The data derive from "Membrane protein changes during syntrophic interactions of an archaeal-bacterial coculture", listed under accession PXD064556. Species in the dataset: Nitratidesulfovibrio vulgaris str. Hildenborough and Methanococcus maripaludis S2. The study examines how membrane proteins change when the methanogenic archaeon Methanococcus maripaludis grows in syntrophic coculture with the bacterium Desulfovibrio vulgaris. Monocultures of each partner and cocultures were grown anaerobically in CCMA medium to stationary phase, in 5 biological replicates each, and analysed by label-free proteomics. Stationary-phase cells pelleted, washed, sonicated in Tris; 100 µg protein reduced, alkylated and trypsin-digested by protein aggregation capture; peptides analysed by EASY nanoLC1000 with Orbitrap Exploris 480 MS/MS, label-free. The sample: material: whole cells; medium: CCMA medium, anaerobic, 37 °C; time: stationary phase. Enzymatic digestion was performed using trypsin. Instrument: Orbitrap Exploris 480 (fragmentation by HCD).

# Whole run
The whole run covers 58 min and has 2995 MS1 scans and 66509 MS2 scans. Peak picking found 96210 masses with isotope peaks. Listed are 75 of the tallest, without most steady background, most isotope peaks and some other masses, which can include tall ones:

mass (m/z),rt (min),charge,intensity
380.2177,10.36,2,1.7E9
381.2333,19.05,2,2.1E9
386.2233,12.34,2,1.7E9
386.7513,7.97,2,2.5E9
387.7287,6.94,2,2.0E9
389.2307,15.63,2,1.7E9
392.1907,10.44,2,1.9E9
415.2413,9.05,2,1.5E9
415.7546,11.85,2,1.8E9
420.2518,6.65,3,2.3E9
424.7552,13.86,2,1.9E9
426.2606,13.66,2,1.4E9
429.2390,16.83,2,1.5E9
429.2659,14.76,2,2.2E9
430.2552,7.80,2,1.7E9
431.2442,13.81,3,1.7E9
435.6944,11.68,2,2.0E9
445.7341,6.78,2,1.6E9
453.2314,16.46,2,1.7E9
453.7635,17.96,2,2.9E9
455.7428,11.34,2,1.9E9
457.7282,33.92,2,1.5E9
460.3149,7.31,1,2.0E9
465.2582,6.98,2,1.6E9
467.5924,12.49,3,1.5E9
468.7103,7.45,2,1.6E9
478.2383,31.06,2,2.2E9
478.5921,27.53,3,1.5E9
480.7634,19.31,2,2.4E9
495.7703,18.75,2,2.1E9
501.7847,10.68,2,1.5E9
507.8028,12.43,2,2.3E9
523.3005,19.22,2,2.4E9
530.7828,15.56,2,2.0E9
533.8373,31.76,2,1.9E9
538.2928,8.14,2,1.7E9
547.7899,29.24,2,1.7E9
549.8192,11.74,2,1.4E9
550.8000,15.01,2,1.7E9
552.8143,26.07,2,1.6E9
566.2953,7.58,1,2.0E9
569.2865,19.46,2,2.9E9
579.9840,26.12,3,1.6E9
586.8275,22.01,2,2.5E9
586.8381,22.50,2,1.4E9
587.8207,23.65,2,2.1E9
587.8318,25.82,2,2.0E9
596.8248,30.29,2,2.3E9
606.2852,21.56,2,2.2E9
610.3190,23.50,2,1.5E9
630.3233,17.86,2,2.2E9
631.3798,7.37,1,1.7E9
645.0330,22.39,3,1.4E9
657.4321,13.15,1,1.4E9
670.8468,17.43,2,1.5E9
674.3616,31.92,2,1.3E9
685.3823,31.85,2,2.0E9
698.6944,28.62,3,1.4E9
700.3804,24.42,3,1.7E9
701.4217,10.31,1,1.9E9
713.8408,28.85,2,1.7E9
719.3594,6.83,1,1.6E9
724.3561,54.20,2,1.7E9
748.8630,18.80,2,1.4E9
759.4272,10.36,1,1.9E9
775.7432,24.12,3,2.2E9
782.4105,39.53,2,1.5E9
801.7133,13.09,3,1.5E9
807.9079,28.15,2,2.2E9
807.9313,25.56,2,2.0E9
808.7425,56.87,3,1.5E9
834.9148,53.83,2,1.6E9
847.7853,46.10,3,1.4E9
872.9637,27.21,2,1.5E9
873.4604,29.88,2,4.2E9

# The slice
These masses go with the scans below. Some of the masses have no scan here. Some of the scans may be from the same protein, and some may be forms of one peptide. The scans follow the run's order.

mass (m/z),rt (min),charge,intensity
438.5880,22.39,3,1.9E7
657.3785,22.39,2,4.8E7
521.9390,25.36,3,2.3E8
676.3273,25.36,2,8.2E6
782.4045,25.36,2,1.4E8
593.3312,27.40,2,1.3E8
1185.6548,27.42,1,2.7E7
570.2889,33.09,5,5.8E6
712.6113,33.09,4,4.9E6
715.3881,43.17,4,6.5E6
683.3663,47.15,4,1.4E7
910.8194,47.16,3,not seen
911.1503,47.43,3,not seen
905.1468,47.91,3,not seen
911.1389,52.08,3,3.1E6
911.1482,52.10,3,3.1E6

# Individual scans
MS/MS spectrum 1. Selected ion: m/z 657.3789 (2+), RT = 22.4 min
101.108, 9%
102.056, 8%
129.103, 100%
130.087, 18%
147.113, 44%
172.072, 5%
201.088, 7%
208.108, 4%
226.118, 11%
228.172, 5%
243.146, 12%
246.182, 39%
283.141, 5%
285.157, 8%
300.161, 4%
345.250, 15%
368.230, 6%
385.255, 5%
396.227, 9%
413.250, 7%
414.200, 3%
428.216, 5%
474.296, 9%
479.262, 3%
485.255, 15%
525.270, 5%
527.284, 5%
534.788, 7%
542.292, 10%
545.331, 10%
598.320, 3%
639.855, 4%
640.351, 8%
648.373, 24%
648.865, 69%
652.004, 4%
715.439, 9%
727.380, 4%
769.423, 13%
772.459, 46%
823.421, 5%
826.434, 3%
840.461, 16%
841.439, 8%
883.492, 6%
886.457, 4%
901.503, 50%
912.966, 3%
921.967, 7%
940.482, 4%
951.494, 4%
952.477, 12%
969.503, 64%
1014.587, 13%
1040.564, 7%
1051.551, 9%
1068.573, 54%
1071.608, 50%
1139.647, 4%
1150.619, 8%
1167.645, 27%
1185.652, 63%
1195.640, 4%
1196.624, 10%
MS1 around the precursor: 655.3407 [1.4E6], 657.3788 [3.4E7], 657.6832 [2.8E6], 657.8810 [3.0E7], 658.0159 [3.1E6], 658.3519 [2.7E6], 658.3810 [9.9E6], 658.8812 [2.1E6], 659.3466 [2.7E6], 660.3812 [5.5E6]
Assigned peaks:
147.113,y1
246.182,y2
345.250,y3
474.296,y4
545.331,y5
715.439,y7
772.459,y8
901.503,y9
1014.587,y10
1071.608,y11
1185.652,y12
243.146,b2
413.250,b4
542.292,b5
769.423,b8
840.461,b9
969.503,b10
485.255,b10 2+
1068.573,b11
534.788,b11 2+
1167.645,b12
129.103,y1-H2O
130.087,y1-NH3
228.172,y2-H2O
883.492,y9-H2O
226.118,b2-NH3
283.141,b3-NH3
396.227,b4-NH3
525.270,b5-NH3
951.494,b10-H2O
952.477,b10-NH3
1051.551,b11-NH3
1150.619,b12-NH3
101.108,a1
385.255,a4
1139.647,a12
648.373,parent-H2O 2+
648.865,parent-NH3 2+
172.072,internal NG
201.088,internal AE
285.157,internal NGL
414.200,internal NGLE
102.056,E immonium
ID: KNGLEGGLAEVVK
Assignment confidence: confident
From: cytochrome-c3 hydrogenase (hysB, Q72AS4, Nitratidesulfovibrio vulgaris)

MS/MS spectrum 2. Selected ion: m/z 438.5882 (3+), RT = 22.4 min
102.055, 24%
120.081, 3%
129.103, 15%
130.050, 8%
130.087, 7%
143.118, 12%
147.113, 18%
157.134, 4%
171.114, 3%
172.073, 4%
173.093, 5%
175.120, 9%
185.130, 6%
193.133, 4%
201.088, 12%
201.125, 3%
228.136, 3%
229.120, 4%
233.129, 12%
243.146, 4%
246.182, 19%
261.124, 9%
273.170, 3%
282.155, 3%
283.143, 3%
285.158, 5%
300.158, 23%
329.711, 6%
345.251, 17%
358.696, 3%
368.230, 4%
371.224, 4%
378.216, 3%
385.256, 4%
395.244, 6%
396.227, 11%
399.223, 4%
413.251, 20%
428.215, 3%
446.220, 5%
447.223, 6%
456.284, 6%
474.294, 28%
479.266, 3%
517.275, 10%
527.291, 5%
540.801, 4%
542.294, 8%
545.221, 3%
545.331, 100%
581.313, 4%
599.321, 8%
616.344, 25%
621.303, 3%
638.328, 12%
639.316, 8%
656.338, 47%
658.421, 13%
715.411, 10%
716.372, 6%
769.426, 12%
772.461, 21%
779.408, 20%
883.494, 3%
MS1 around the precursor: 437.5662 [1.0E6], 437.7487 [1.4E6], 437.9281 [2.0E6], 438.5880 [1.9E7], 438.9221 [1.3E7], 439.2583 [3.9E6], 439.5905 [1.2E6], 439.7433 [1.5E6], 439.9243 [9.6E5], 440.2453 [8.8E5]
Same neutral mass as scan 1, at another charge and at about the same time. Shared peaks include that scan's b5, b8, y1, y2, y3, y4, y5 and y8.
Assigned peaks:
147.113,y1
246.182,y2
345.251,y3
474.294,y4
545.331,y5
273.170,y5 2+
658.421,y6
329.711,y6 2+
772.461,y8
243.146,b2
413.251,b4
542.294,b5
599.321,b6
656.338,b7
769.426,b8
129.103,y1-H2O
130.087,y1-NH3
456.284,y4-H2O
378.216,y8-NH3 2+
883.494,y9-H2O
282.155,b3-H2O
283.143,b3-NH3
395.244,b4-H2O
396.227,b4-NH3
581.313,b6-H2O
638.328,b7-H2O
639.316,b7-NH3
385.256,a4
143.118,internal GL-CO
157.134,internal LA-CO
171.114,internal GL
172.073,internal NG
173.093,internal AE-CO
185.130,internal LA
201.088,internal AE
201.125,internal EV-CO
228.136,internal GGL
229.120,internal EV
285.158,internal NGL
300.158,internal GLE
399.223,internal AEVV
102.055,E immonium
ID: KNGLEGGLAEVVK
Assignment confidence: confident
From: cytochrome-c3 hydrogenase (hysB, Q72AS4, Nitratidesulfovibrio vulgaris)

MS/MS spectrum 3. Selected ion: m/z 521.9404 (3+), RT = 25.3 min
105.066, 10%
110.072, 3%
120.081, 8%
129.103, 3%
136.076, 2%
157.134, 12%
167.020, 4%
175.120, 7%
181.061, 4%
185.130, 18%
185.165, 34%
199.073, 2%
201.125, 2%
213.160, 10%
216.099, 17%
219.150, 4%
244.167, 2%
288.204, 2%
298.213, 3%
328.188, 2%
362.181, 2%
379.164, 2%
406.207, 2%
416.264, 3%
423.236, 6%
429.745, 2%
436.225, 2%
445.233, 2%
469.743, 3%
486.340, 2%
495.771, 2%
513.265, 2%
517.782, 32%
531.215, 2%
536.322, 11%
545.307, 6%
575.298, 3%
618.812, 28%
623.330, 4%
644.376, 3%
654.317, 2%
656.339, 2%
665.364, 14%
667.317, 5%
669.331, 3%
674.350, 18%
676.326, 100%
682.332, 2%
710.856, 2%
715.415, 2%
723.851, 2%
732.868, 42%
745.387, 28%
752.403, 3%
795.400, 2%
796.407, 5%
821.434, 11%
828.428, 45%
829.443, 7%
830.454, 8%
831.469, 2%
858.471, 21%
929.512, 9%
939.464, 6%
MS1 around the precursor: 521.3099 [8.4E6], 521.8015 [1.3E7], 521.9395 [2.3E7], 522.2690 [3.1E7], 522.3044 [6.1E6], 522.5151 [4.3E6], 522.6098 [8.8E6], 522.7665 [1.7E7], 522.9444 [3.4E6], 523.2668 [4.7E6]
Assigned peaks:
175.120,y1
623.330,y5
821.434,y7
517.782,y9 2+
575.298,y10 2+
618.812,y11 2+
676.326,y12 2+
732.868,y13 2+
213.160,b2
328.188,b3
362.181,y3-NH3
667.317,y12-H2O 2+
185.165,a2
120.081,F immonium
ID: VLDSDGRPTPFFGR
Assignment confidence: confident
From: cytochrome-c3 hydrogenase (hysB, Q72AS4, Nitratidesulfovibrio vulgaris)
Probable co-eluting peptide: LALAEELQR (2+, m/z 521.80): b2 185.130, b3 298.213, y3 416.264, y4 545.307, y5 674.350, y6 745.387, y7 858.471, y8 929.512

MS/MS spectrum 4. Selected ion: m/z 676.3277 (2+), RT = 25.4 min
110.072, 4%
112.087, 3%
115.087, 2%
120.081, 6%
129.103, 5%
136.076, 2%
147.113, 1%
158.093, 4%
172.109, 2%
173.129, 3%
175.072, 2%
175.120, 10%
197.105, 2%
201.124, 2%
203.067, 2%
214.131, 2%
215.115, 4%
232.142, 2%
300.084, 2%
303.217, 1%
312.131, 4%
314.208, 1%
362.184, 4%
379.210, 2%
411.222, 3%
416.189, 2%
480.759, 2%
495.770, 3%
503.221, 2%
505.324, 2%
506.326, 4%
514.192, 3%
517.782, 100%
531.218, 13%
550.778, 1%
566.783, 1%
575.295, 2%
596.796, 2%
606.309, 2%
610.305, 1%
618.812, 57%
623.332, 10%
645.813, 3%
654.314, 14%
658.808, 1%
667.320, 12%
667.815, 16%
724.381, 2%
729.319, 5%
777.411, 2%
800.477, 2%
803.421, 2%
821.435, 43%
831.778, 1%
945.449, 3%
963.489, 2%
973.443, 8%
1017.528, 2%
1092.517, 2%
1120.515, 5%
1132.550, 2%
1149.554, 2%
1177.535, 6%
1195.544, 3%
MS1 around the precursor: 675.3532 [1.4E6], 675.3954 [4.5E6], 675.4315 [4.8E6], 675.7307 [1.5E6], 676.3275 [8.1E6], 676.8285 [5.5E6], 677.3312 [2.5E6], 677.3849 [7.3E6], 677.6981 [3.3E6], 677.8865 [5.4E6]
Relative to scan 3, the neutral mass is about 212.16 Da lighter. The two peak together, so the shorter may have broken off the longer in the ion source. Shared peaks include that scan's y1, y5, y7, y9 2+, y10 2+ and y11 2+.
Assigned peaks:
175.120,y1
232.142,y2
379.210,y3
623.332,y5
724.381,y6
821.435,y7
411.222,y7 2+
517.782,y9 2+
575.295,y10 2+
618.812,y11 2+
203.067,b2
531.218,b5
729.319,b7
973.443,b9
1120.515,b10
1177.535,b11
158.093,y1-NH3
214.131,y2-H2O
215.115,y2-NH3
362.184,y3-NH3
606.309,y5-NH3
803.421,y7-H2O
480.759,y8-NH3 2+
1017.528,y9-NH3
1132.550,y10-NH3
566.783,y10-NH3 2+
610.305,y11-NH3 2+
300.084,b3-H2O
514.192,b5-NH3
175.072,a2
503.221,a5
945.449,a9
1092.517,a10
667.320,parent-H2O 2+
667.815,parent-NH3 2+
416.189,internal SDGR
112.087,R-NH3 immonium
120.081,F immonium
ID: DSDGRPTPFFGR
Assignment confidence: confident
From: cytochrome-c3 hydrogenase (hysB, Q72AS4, Nitratidesulfovibrio vulgaris)

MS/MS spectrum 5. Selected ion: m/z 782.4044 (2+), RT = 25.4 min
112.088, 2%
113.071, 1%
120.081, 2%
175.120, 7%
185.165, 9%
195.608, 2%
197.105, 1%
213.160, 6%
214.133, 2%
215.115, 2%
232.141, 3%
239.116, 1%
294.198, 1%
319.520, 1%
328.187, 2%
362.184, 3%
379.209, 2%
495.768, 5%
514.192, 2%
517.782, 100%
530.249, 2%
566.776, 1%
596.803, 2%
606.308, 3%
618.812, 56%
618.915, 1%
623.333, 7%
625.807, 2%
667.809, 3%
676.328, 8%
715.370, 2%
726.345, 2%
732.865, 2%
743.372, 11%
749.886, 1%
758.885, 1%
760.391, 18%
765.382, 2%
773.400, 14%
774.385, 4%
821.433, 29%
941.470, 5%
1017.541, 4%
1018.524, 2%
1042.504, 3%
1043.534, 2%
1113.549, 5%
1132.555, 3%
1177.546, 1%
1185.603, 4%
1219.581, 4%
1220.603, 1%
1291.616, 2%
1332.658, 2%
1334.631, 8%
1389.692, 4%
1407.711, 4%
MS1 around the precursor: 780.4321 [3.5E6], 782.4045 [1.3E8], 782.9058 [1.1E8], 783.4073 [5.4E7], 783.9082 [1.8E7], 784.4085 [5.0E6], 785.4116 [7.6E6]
Same neutral mass as scan 3, in a different charge state and at about the same time. The peaks in common include scan 3's b3, y1, y5, y7, y9 2+, y11 2+, y12 2+ and y13 2+.
Assigned peaks:
175.120,y1
232.141,y2
379.209,y3
623.333,y5
821.433,y7
517.782,y9 2+
618.812,y11 2+
676.328,y12 2+
732.865,y13 2+
213.160,b2
328.187,b3
530.249,b5
743.372,b7
941.470,b9
1185.603,b11
1332.658,b12
1389.692,b13
215.115,y2-NH3
362.184,y3-NH3
606.308,y5-NH3
1017.541,y9-NH3
1132.555,y10-NH3
566.776,y10-NH3 2+
1219.581,y11-NH3
1334.631,y12-NH3
667.809,y12-NH3 2+
726.345,b7-NH3
185.165,a2
773.400,parent-H2O 2+
112.088,R-NH3 immonium
120.081,F immonium
ID: VLDSDGRPTPFFGR
Assignment confidence: confident
From: cytochrome-c3 hydrogenase (hysB, Q72AS4, Nitratidesulfovibrio vulgaris)

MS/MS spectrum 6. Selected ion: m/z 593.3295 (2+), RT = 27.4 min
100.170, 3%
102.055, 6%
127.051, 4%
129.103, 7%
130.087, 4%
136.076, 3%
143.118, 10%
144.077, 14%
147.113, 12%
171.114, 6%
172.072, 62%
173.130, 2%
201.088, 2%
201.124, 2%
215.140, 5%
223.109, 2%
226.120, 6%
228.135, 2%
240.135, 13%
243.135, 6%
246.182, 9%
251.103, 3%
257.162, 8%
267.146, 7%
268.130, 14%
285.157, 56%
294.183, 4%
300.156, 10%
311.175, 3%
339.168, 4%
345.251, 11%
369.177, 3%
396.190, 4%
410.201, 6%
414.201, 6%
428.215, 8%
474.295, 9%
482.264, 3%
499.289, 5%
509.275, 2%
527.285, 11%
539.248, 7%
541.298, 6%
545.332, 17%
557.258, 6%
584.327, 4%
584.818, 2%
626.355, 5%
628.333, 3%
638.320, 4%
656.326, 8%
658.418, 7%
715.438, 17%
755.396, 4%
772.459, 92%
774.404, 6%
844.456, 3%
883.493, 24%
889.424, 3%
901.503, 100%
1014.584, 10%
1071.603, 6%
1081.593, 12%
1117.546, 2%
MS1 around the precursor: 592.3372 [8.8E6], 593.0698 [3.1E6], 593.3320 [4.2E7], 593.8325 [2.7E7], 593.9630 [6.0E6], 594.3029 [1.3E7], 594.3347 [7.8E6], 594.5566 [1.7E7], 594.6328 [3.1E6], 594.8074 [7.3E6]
Compared with scan 2, this peptide measures about 128.10 Da lighter. Recurring here: scan 2's y1, y2, y3, y4, y5, y6 and y8. Moved by the same mass: scan 2's b4 to 285.157 (b3 here), b5 to 414.201 (b4 here).
Assigned peaks:
147.113,y1
246.182,y2
345.251,y3
474.295,y4
545.332,y5
658.418,y6
715.438,y7
772.459,y8
901.503,y9
1014.584,y10
1071.603,y11
172.072,b2
285.157,b3
414.201,b4
129.103,y1-H2O
130.087,y1-NH3
883.493,y9-H2O
499.289,y10-NH3 2+
267.146,b3-H2O
268.130,b3-NH3
396.190,b4-H2O
144.077,a2
257.162,a3
584.327,parent-H2O 2+
584.818,parent-NH3 2+
143.118,internal GL-CO
171.114,internal GL
201.088,internal AE
215.140,internal LE-CO
228.135,internal GGL
243.135,internal LE
102.055,E immonium
ID: NGLEGGLAEVVK
Assignment confidence: confident
From: cytochrome-c3 hydrogenase (hysB, Q72AS4, Nitratidesulfovibrio vulgaris)
Probable co-eluting peptide: ADISIYDIDPEEKSGK (3+, m/z 593.96): b3 300.156, y7 774.404, y8 889.424, y10 1117.546

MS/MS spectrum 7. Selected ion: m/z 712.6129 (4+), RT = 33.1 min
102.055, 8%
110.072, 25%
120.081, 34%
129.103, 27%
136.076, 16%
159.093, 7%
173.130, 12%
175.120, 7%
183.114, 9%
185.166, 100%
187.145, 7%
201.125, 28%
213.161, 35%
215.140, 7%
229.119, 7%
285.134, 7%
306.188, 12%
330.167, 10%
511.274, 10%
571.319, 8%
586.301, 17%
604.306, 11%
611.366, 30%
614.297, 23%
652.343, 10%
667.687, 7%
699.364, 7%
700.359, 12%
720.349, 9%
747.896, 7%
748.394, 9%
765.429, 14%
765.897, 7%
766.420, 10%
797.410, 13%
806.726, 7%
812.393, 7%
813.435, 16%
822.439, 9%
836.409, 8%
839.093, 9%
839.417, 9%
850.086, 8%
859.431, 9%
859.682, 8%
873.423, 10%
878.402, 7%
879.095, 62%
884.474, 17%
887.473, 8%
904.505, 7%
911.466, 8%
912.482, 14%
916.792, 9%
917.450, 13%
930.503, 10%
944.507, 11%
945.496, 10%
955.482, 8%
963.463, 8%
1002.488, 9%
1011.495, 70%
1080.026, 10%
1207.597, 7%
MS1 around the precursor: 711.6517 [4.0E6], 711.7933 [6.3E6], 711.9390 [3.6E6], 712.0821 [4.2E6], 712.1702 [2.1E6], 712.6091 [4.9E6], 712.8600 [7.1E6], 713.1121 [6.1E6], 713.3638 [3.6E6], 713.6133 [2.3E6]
Assigned peaks:
571.319,y4
700.359,y5
813.435,y6
884.474,y7
511.274,y8 2+
1207.597,y10
604.306,y10 2+
1011.495,y17 2+
1080.026,y18 2+
720.349,y18 3+
812.393,y20 3+
850.086,y21 3+
879.095,y22 3+
916.792,y23 3+
213.161,b2
129.103,y1-H2O
1002.488,y17-H2O 2+
185.166,a2
173.130,internal IS-CO
183.114,internal IS-H2O
201.125,internal IS
285.134,internal FH
330.167,internal SLE
102.055,E immonium
110.072,H immonium
120.081,F immonium
159.093,W immonium
ID: VISLEFHPTVMAWEGEHAIEHMRK
Assignment confidence: confident
From: cytochrome-c3 hydrogenase (hysB, Q72AS4, Nitratidesulfovibrio vulgaris)

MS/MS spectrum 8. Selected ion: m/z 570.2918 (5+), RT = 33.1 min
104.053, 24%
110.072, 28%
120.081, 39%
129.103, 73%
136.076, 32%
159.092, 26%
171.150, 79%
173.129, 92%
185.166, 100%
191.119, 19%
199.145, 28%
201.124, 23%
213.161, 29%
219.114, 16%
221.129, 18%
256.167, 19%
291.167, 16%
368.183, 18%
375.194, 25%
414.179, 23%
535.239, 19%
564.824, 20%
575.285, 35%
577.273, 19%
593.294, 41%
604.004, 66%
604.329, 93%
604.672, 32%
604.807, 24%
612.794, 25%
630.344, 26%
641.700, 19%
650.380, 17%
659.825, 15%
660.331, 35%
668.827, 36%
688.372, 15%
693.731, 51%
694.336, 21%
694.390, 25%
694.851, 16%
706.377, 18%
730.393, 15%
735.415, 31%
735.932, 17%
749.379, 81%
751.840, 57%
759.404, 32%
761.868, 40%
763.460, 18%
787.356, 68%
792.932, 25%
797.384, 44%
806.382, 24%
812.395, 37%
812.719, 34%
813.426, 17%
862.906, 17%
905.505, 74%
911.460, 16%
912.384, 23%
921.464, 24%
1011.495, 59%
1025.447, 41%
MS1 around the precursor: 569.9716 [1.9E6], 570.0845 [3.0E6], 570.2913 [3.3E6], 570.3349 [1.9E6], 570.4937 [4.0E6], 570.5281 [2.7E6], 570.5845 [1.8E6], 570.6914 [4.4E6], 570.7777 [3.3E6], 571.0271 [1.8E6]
The same neutral mass as scan 7, in a different charge state and at about the same time. Shared peaks include scan 7's b2, y17 2+ and y20 3+.
Assigned peaks:
668.827,y11 2+
761.868,y12 2+
797.384,y13 2+
862.906,y14 2+
1011.495,y17 2+
812.395,y20 3+
213.161,b2
129.103,y1-H2O
659.825,y11-H2O 2+
185.166,a2
414.179,internal EFH
104.053,M immonium
110.072,H immonium
120.081,F immonium
159.092,W immonium
ID: VISLEFHPTVMAWEGEHAIEHMRK
Assignment confidence: probable
From: cytochrome-c3 hydrogenase (hysB, Q72AS4, Nitratidesulfovibrio vulgaris)

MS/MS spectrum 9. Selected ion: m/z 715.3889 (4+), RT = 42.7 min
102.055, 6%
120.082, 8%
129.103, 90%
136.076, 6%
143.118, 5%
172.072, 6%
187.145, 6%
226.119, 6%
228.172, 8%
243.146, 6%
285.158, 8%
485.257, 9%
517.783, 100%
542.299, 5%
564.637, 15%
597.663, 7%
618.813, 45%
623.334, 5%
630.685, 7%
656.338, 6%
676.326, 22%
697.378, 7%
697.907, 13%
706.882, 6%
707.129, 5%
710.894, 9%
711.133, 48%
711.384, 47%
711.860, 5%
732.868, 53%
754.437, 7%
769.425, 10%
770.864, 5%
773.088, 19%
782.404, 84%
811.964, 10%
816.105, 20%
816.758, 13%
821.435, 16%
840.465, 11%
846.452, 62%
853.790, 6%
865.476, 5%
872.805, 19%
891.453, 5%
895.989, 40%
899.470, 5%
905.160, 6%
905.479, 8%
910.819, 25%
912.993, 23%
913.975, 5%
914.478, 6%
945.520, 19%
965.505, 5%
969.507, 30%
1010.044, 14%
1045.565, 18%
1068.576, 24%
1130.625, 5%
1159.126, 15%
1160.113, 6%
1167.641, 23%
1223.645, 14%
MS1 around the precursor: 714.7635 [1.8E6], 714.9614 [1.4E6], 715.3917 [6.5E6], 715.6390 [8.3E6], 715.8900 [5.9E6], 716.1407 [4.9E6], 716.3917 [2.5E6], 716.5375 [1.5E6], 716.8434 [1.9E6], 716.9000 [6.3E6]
Relative to scan 3, the neutral mass is about 1294.73 Da heavier. Recurring here: that scan's y5, y7, y9 2+, y11 2+, y12 2+ and y13 2+.
Assigned peaks:
623.334,y5
821.435,y7
517.783,y9 2+
618.813,y11 2+
676.326,y12 2+
732.868,y13 2+
782.404,y14 2+
846.452,y15 2+
564.637,y15 3+
895.989,y16 2+
597.663,y16 3+
945.520,y17 2+
630.685,y17 3+
1010.044,y18 2+
1045.565,y19 2+
697.378,y19 3+
1130.625,y21 2+
1159.126,y22 2+
773.088,y22 3+
1223.645,y23 2+
816.105,y23 3+
853.790,y24 3+
872.805,y25 3+
910.819,y26 3+
243.146,b2
542.299,b5
656.338,b7
769.425,b8
840.465,b9
969.507,b10
485.257,b10 2+
1068.576,b11
1167.641,b12
697.907,b14 2+
811.964,b16 2+
912.993,b18 2+
226.119,b2-NH3
711.133,parent-NH3 4+
172.072,internal NG
228.172,internal VK
285.158,internal NGL
102.055,E immonium
120.082,F immonium
711.384,parent-NH3 4+ isotope
ID: KNGLEGGLAEVVKVLDSDGRPTPFFGR
Assignment confidence: confident
From: cytochrome-c3 hydrogenase (hysB, Q72AS4, Nitratidesulfovibrio vulgaris)

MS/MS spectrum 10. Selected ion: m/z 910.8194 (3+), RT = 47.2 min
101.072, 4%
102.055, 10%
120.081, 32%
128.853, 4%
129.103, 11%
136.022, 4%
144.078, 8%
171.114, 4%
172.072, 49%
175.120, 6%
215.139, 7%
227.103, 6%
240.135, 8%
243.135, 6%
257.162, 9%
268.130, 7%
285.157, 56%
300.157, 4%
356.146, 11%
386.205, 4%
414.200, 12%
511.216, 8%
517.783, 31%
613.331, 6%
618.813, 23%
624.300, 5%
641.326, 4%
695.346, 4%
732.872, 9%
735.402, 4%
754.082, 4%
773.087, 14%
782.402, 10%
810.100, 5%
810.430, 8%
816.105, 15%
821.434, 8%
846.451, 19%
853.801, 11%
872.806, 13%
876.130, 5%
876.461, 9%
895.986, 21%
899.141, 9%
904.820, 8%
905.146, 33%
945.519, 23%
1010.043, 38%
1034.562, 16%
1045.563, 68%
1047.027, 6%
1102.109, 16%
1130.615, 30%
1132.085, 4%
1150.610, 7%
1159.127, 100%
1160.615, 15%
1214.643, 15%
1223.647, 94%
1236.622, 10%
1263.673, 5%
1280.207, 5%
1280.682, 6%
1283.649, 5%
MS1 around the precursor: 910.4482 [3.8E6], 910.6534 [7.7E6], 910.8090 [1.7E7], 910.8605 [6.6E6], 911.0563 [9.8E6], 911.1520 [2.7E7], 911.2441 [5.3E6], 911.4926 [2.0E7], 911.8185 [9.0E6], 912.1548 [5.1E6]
Against scan 9, the neutral mass is about 128.09 Da lighter. The peaks in common include scan 9's y18 2+, y19 2+, y21 2+, y22 2+, y23 2+, y23 3+, y24 3+ and y25 3+. Moved by the same mass: scan 9's b5 to 414.200 (b4 here), b8 to 641.326 (b7 here).
Assigned peaks:
175.120,y1
821.434,y7
1034.562,y9
517.783,y9 2+
1236.622,y11
618.813,y11 2+
732.872,y13 2+
782.402,y14 2+
846.451,y15 2+
895.986,y16 2+
945.519,y17 2+
1010.043,y18 2+
1045.563,y19 2+
1102.109,y20 2+
1130.615,y21 2+
1159.127,y22 2+
1223.647,y23 2+
816.105,y23 3+
853.801,y24 3+
872.806,y25 3+
172.072,b2
285.157,b3
414.200,b4
641.326,b7
1214.643,y23-H2O 2+
268.130,b3-NH3
511.216,b6-NH3
624.300,b7-NH3
695.346,b8-NH3
1150.610,b12-NH3
144.078,a2
257.162,a3
386.205,a4
613.331,a7
904.820,parent-H2O 3+
905.146,parent-NH3 3+
171.114,internal GL
215.139,internal LE-CO
243.135,internal LE
300.157,internal GLE
102.055,E immonium
120.081,F immonium
ID: NGLEGGLAEVVKVLDSDGRPTPFFGR
Assignment confidence: confident
From: cytochrome-c3 hydrogenase (hysB, Q72AS4, Nitratidesulfovibrio vulgaris)

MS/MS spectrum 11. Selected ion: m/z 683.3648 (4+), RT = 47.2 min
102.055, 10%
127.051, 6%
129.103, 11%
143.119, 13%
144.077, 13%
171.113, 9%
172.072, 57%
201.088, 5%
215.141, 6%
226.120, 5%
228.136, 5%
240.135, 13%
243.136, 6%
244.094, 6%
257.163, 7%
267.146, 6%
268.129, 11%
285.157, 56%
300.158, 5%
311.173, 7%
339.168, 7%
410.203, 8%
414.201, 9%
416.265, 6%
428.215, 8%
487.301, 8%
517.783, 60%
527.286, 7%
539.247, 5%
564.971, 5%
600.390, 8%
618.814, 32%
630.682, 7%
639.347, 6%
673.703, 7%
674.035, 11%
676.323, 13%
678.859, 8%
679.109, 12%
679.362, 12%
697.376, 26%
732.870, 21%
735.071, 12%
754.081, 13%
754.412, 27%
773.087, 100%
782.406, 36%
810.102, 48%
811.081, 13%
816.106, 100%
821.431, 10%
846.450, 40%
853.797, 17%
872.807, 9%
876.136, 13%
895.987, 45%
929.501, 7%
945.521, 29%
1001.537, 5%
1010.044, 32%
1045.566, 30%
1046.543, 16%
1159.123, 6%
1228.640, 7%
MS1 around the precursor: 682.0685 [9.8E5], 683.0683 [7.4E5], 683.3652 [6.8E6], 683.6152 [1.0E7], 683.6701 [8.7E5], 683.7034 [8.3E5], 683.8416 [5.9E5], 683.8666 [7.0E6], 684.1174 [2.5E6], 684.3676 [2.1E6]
The same neutral mass as scan 10, in a different charge state and at about the same time. Recurring here: scan 10's y16 2+, y17 2+, y18 2+, y19 2+, y22 2+, y23 3+, y24 3+ and y25 3+.
Assigned peaks:
821.431,y7
517.783,y9 2+
618.814,y11 2+
676.323,y12 2+
732.870,y13 2+
782.406,y14 2+
846.450,y15 2+
895.987,y16 2+
945.521,y17 2+
630.682,y17 3+
1010.044,y18 2+
673.703,y18 3+
1045.566,y19 2+
697.376,y19 3+
735.071,y20 3+
754.081,y21 3+
1159.123,y22 2+
773.087,y22 3+
816.106,y23 3+
853.797,y24 3+
872.807,y25 3+
172.072,b2
285.157,b3
414.201,b4
1001.537,y18-NH3 2+
267.146,b3-H2O
268.129,b3-NH3
144.077,a2
257.163,a3
678.859,parent-H2O 4+
679.109,parent-NH3 4+
143.119,internal GL-CO
171.113,internal GL
201.088,internal AE
215.141,internal LE-CO
228.136,internal GGL
243.136,internal LE
244.094,internal EGG
300.158,internal GLE
102.055,E immonium
674.035,y18 3+ isotope
679.362,parent-NH3 4+ isotope
754.412,y21 3+ isotope
ID: NGLEGGLAEVVKVLDSDGRPTPFFGR
Assignment confidence: confident
From: cytochrome-c3 hydrogenase (hysB, Q72AS4, Nitratidesulfovibrio vulgaris)

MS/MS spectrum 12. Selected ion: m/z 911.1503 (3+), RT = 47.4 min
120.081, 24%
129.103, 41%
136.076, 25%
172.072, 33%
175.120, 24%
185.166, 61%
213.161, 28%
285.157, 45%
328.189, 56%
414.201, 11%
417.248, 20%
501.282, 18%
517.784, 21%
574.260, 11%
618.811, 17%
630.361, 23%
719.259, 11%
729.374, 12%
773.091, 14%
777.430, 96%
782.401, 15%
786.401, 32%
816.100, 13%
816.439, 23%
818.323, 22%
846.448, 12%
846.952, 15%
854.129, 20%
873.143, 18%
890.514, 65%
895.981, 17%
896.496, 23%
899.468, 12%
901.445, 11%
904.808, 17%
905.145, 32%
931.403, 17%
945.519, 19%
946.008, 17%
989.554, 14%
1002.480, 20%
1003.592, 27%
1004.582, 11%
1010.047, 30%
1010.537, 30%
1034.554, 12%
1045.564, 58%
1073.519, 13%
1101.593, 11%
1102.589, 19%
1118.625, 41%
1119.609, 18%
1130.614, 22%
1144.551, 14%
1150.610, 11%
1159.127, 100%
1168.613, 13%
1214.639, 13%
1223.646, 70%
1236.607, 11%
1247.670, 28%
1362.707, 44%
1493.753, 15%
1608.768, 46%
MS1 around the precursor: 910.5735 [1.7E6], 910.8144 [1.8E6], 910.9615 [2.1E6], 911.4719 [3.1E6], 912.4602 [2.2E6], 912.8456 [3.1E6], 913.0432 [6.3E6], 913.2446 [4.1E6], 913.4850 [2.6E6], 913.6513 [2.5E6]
Assigned peaks:
175.120,y1
1034.554,y9
517.784,y9 2+
1236.607,y11
618.811,y11 2+
782.401,y14 2+
846.448,y15 2+
895.981,y16 2+
945.519,y17 2+
1010.047,y18 2+
1045.564,y19 2+
1130.614,y21 2+
1159.127,y22 2+
1223.646,y23 2+
816.100,y23 3+
172.072,b2
285.157,b3
414.201,b4
1214.639,y23-H2O 2+
1150.610,b12-NH3
904.808,parent-H2O 3+
905.145,parent-NH3 3+
328.189,internal EVV
120.081,F immonium
816.439,y23 3+ isotope
846.952,y15 2+ isotope
ID: NGLEGGLAEVVKVLDSDGRPTPFFGR isolated at M+1
Assignment confidence: confident
From: cytochrome-c3 hydrogenase (hysB, Q72AS4, Nitratidesulfovibrio vulgaris)

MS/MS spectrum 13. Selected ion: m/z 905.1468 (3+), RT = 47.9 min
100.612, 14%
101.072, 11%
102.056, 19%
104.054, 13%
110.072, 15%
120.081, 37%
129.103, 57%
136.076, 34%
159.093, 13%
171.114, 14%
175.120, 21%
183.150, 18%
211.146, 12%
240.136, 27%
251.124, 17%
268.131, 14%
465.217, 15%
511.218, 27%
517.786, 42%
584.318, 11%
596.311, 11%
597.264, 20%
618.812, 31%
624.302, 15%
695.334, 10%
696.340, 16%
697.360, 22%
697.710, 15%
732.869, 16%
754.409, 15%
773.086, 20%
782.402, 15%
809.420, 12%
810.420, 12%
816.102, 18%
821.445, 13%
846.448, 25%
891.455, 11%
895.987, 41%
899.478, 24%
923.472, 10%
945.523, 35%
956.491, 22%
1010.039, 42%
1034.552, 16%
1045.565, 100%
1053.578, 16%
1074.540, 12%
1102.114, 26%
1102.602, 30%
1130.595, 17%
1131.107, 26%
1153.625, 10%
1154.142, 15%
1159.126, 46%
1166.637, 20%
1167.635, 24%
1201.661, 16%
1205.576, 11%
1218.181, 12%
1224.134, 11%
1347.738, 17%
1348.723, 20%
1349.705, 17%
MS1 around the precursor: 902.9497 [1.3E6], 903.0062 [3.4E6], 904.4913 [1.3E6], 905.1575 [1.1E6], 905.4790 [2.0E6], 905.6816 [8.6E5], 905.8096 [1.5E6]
Against scan 11, the neutral mass is about 17.01 Da lighter. The peaks in common include scan 11's y14 2+, y15 2+, y16 2+, y17 2+, y18 2+, y19 2+, y22 2+ and y23 3+.
Assigned peaks:
175.120,y1
821.445,y7
1034.552,y9
517.786,y9 2+
618.812,y11 2+
732.869,y13 2+
782.402,y14 2+
846.448,y15 2+
895.987,y16 2+
945.523,y17 2+
1010.039,y18 2+
1045.565,y19 2+
1102.114,y20 2+
1130.595,y21 2+
1159.126,y22 2+
816.102,y23 3+
268.131,b3
511.218,b6
624.302,b7
695.334,b8
240.136,a3
596.311,a7
899.478,parent-NH3 3+
171.114,internal GL
102.056,E immonium
120.081,F immonium
1131.107,y21 2+ isotope
ID: N[-17.0265]GLEGGLAEVVKVLDSDGRPTPFFGR
Assignment confidence: likely
From: cytochrome-c3 hydrogenase (hysB, Q72AS4, Nitratidesulfovibrio vulgaris), if the peptide is right

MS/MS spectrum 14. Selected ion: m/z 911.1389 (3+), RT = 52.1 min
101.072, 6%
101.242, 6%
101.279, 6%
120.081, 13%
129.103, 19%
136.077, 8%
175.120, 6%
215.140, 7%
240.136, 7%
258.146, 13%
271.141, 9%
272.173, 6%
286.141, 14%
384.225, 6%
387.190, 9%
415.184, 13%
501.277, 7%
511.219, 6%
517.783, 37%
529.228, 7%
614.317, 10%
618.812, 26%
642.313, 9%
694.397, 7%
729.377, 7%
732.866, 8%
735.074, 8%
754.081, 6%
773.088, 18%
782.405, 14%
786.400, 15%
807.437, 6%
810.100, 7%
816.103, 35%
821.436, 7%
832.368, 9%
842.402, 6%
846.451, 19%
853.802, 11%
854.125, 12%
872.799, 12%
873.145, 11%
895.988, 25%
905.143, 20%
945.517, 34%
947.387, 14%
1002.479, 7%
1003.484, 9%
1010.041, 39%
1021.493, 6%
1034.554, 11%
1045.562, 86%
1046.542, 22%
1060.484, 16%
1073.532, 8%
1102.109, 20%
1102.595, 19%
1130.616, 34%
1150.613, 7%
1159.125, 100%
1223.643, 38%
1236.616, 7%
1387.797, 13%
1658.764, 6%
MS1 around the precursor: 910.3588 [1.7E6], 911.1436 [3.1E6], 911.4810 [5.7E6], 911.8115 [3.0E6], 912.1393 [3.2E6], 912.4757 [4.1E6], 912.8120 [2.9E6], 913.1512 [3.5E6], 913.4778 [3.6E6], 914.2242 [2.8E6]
Against scan 10, this peptide measures about 0.96 Da heavier. The peaks in common include that scan's y18 2+, y19 2+, y20 2+, y21 2+, y22 2+, y23 2+, y23 3+ and y25 3+.
Assigned peaks:
175.120,y1
821.436,y7
1034.554,y9
517.783,y9 2+
1236.616,y11
618.812,y11 2+
732.866,y13 2+
782.405,y14 2+
846.451,y15 2+
895.988,y16 2+
945.517,y17 2+
1010.041,y18 2+
1045.562,y19 2+
1102.109,y20 2+
1130.616,y21 2+
1159.125,y22 2+
1223.643,y23 2+
816.103,y23 3+
872.799,y25 3+
286.141,b3
415.184,b4
529.228,b6
642.313,b7
842.402,b9
511.219,b6-H2O
1150.613,b12-H2O
1046.542,b21-NH3 2+
258.146,a3
387.190,a4
614.317,a7
905.143,parent-H2O 3+
120.081,F immonium
ID: N[+0.9840]GLEGGLAEVVKVLDSDGRPTPFFGR
Assignment confidence: confident
From: cytochrome-c3 hydrogenase (hysB, Q72AS4, Nitratidesulfovibrio vulgaris)

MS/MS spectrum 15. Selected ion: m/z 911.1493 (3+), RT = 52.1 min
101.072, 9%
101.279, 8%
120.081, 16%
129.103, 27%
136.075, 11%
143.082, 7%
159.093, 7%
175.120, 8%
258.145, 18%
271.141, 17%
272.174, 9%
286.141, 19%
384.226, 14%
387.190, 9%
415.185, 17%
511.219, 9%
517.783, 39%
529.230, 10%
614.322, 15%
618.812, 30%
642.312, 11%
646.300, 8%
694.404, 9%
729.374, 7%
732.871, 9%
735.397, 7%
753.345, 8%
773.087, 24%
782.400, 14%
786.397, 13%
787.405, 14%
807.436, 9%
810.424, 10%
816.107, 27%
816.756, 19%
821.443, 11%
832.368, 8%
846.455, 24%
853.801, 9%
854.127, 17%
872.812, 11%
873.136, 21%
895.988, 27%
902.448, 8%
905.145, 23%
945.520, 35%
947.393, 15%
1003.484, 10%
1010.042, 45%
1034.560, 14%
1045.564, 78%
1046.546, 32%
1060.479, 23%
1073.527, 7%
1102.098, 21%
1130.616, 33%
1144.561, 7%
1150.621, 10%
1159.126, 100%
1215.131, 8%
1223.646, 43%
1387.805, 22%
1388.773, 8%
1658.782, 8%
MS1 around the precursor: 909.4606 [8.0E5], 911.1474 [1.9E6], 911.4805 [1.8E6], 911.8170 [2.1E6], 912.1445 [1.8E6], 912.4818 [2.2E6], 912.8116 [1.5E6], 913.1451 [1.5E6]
The same precursor as scan 14 and at about the same time. Shared peaks include that scan's y17 2+, y18 2+, y19 2+, y20 2+, y21 2+, y22 2+, y23 2+ and y23 3+.
Assigned peaks:
175.120,y1
821.443,y7
1034.560,y9
517.783,y9 2+
618.812,y11 2+
732.871,y13 2+
782.400,y14 2+
846.455,y15 2+
895.988,y16 2+
945.520,y17 2+
1010.042,y18 2+
1045.564,y19 2+
1102.098,y20 2+
1130.616,y21 2+
1159.126,y22 2+
1223.646,y23 2+
816.107,y23 3+
853.801,y24 3+
286.141,b3
415.185,b4
529.230,b6
642.312,b7
1215.131,y23-NH3 2+
511.219,b6-H2O
1150.621,b12-H2O
1046.546,b21-NH3 2+
258.145,a3
387.190,a4
614.322,a7
905.145,parent-H2O 3+
120.081,F immonium
ID: N[+0.9840]GLEGGLAEVVKVLDSDGRPTPFFGR
Assignment confidence: confident
From: cytochrome-c3 hydrogenase (hysB, Q72AS4, Nitratidesulfovibrio vulgaris)

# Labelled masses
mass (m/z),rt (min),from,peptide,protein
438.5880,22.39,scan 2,KNGLEGGLAEVVK,hysB
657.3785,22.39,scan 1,KNGLEGGLAEVVK,hysB
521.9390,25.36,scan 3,VLDSDGRPTPFFGR,hysB
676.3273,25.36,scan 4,DSDGRPTPFFGR,hysB
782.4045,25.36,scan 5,VLDSDGRPTPFFGR,hysB
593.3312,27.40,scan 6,NGLEGGLAEVVK,hysB
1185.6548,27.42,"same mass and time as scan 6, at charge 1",NGLEGGLAEVVK,hysB
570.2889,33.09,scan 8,VISLEFHPTVMAWEGEHAIEHMRK,hysB
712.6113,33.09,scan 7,VISLEFHPTVMAWEGEHAIEHMRK,hysB
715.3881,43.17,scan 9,KNGLEGGLAEVVKVLDSDGRPTPFFGR,hysB
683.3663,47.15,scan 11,NGLEGGLAEVVKVLDSDGRPTPFFGR,hysB
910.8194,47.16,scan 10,NGLEGGLAEVVKVLDSDGRPTPFFGR,hysB
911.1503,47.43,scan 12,NGLEGGLAEVVKVLDSDGRPTPFFGR isolated at M+1,hysB
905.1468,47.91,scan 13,N[-17.0265]GLEGGLAEVVKVLDSDGRPTPFFGR (uncertain),"hysB, if the peptide is right"
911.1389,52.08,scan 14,N[+0.9840]GLEGGLAEVVKVLDSDGRPTPFFGR,hysB
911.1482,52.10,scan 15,N[+0.9840]GLEGGLAEVVKVLDSDGRPTPFFGR,hysB

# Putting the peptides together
- Scans 1, 2, 3, 4, 5, 6, 7, 8, 9, 10, 11, 12, 14 and 15: 7 peptides of cytochrome-c3 hydrogenase (hysB, Q72AS4, Nitratidesulfovibrio vulgaris). These scans cover residues 74-97 and 213-239 of its 317 residues. Scan 13 may belong here too.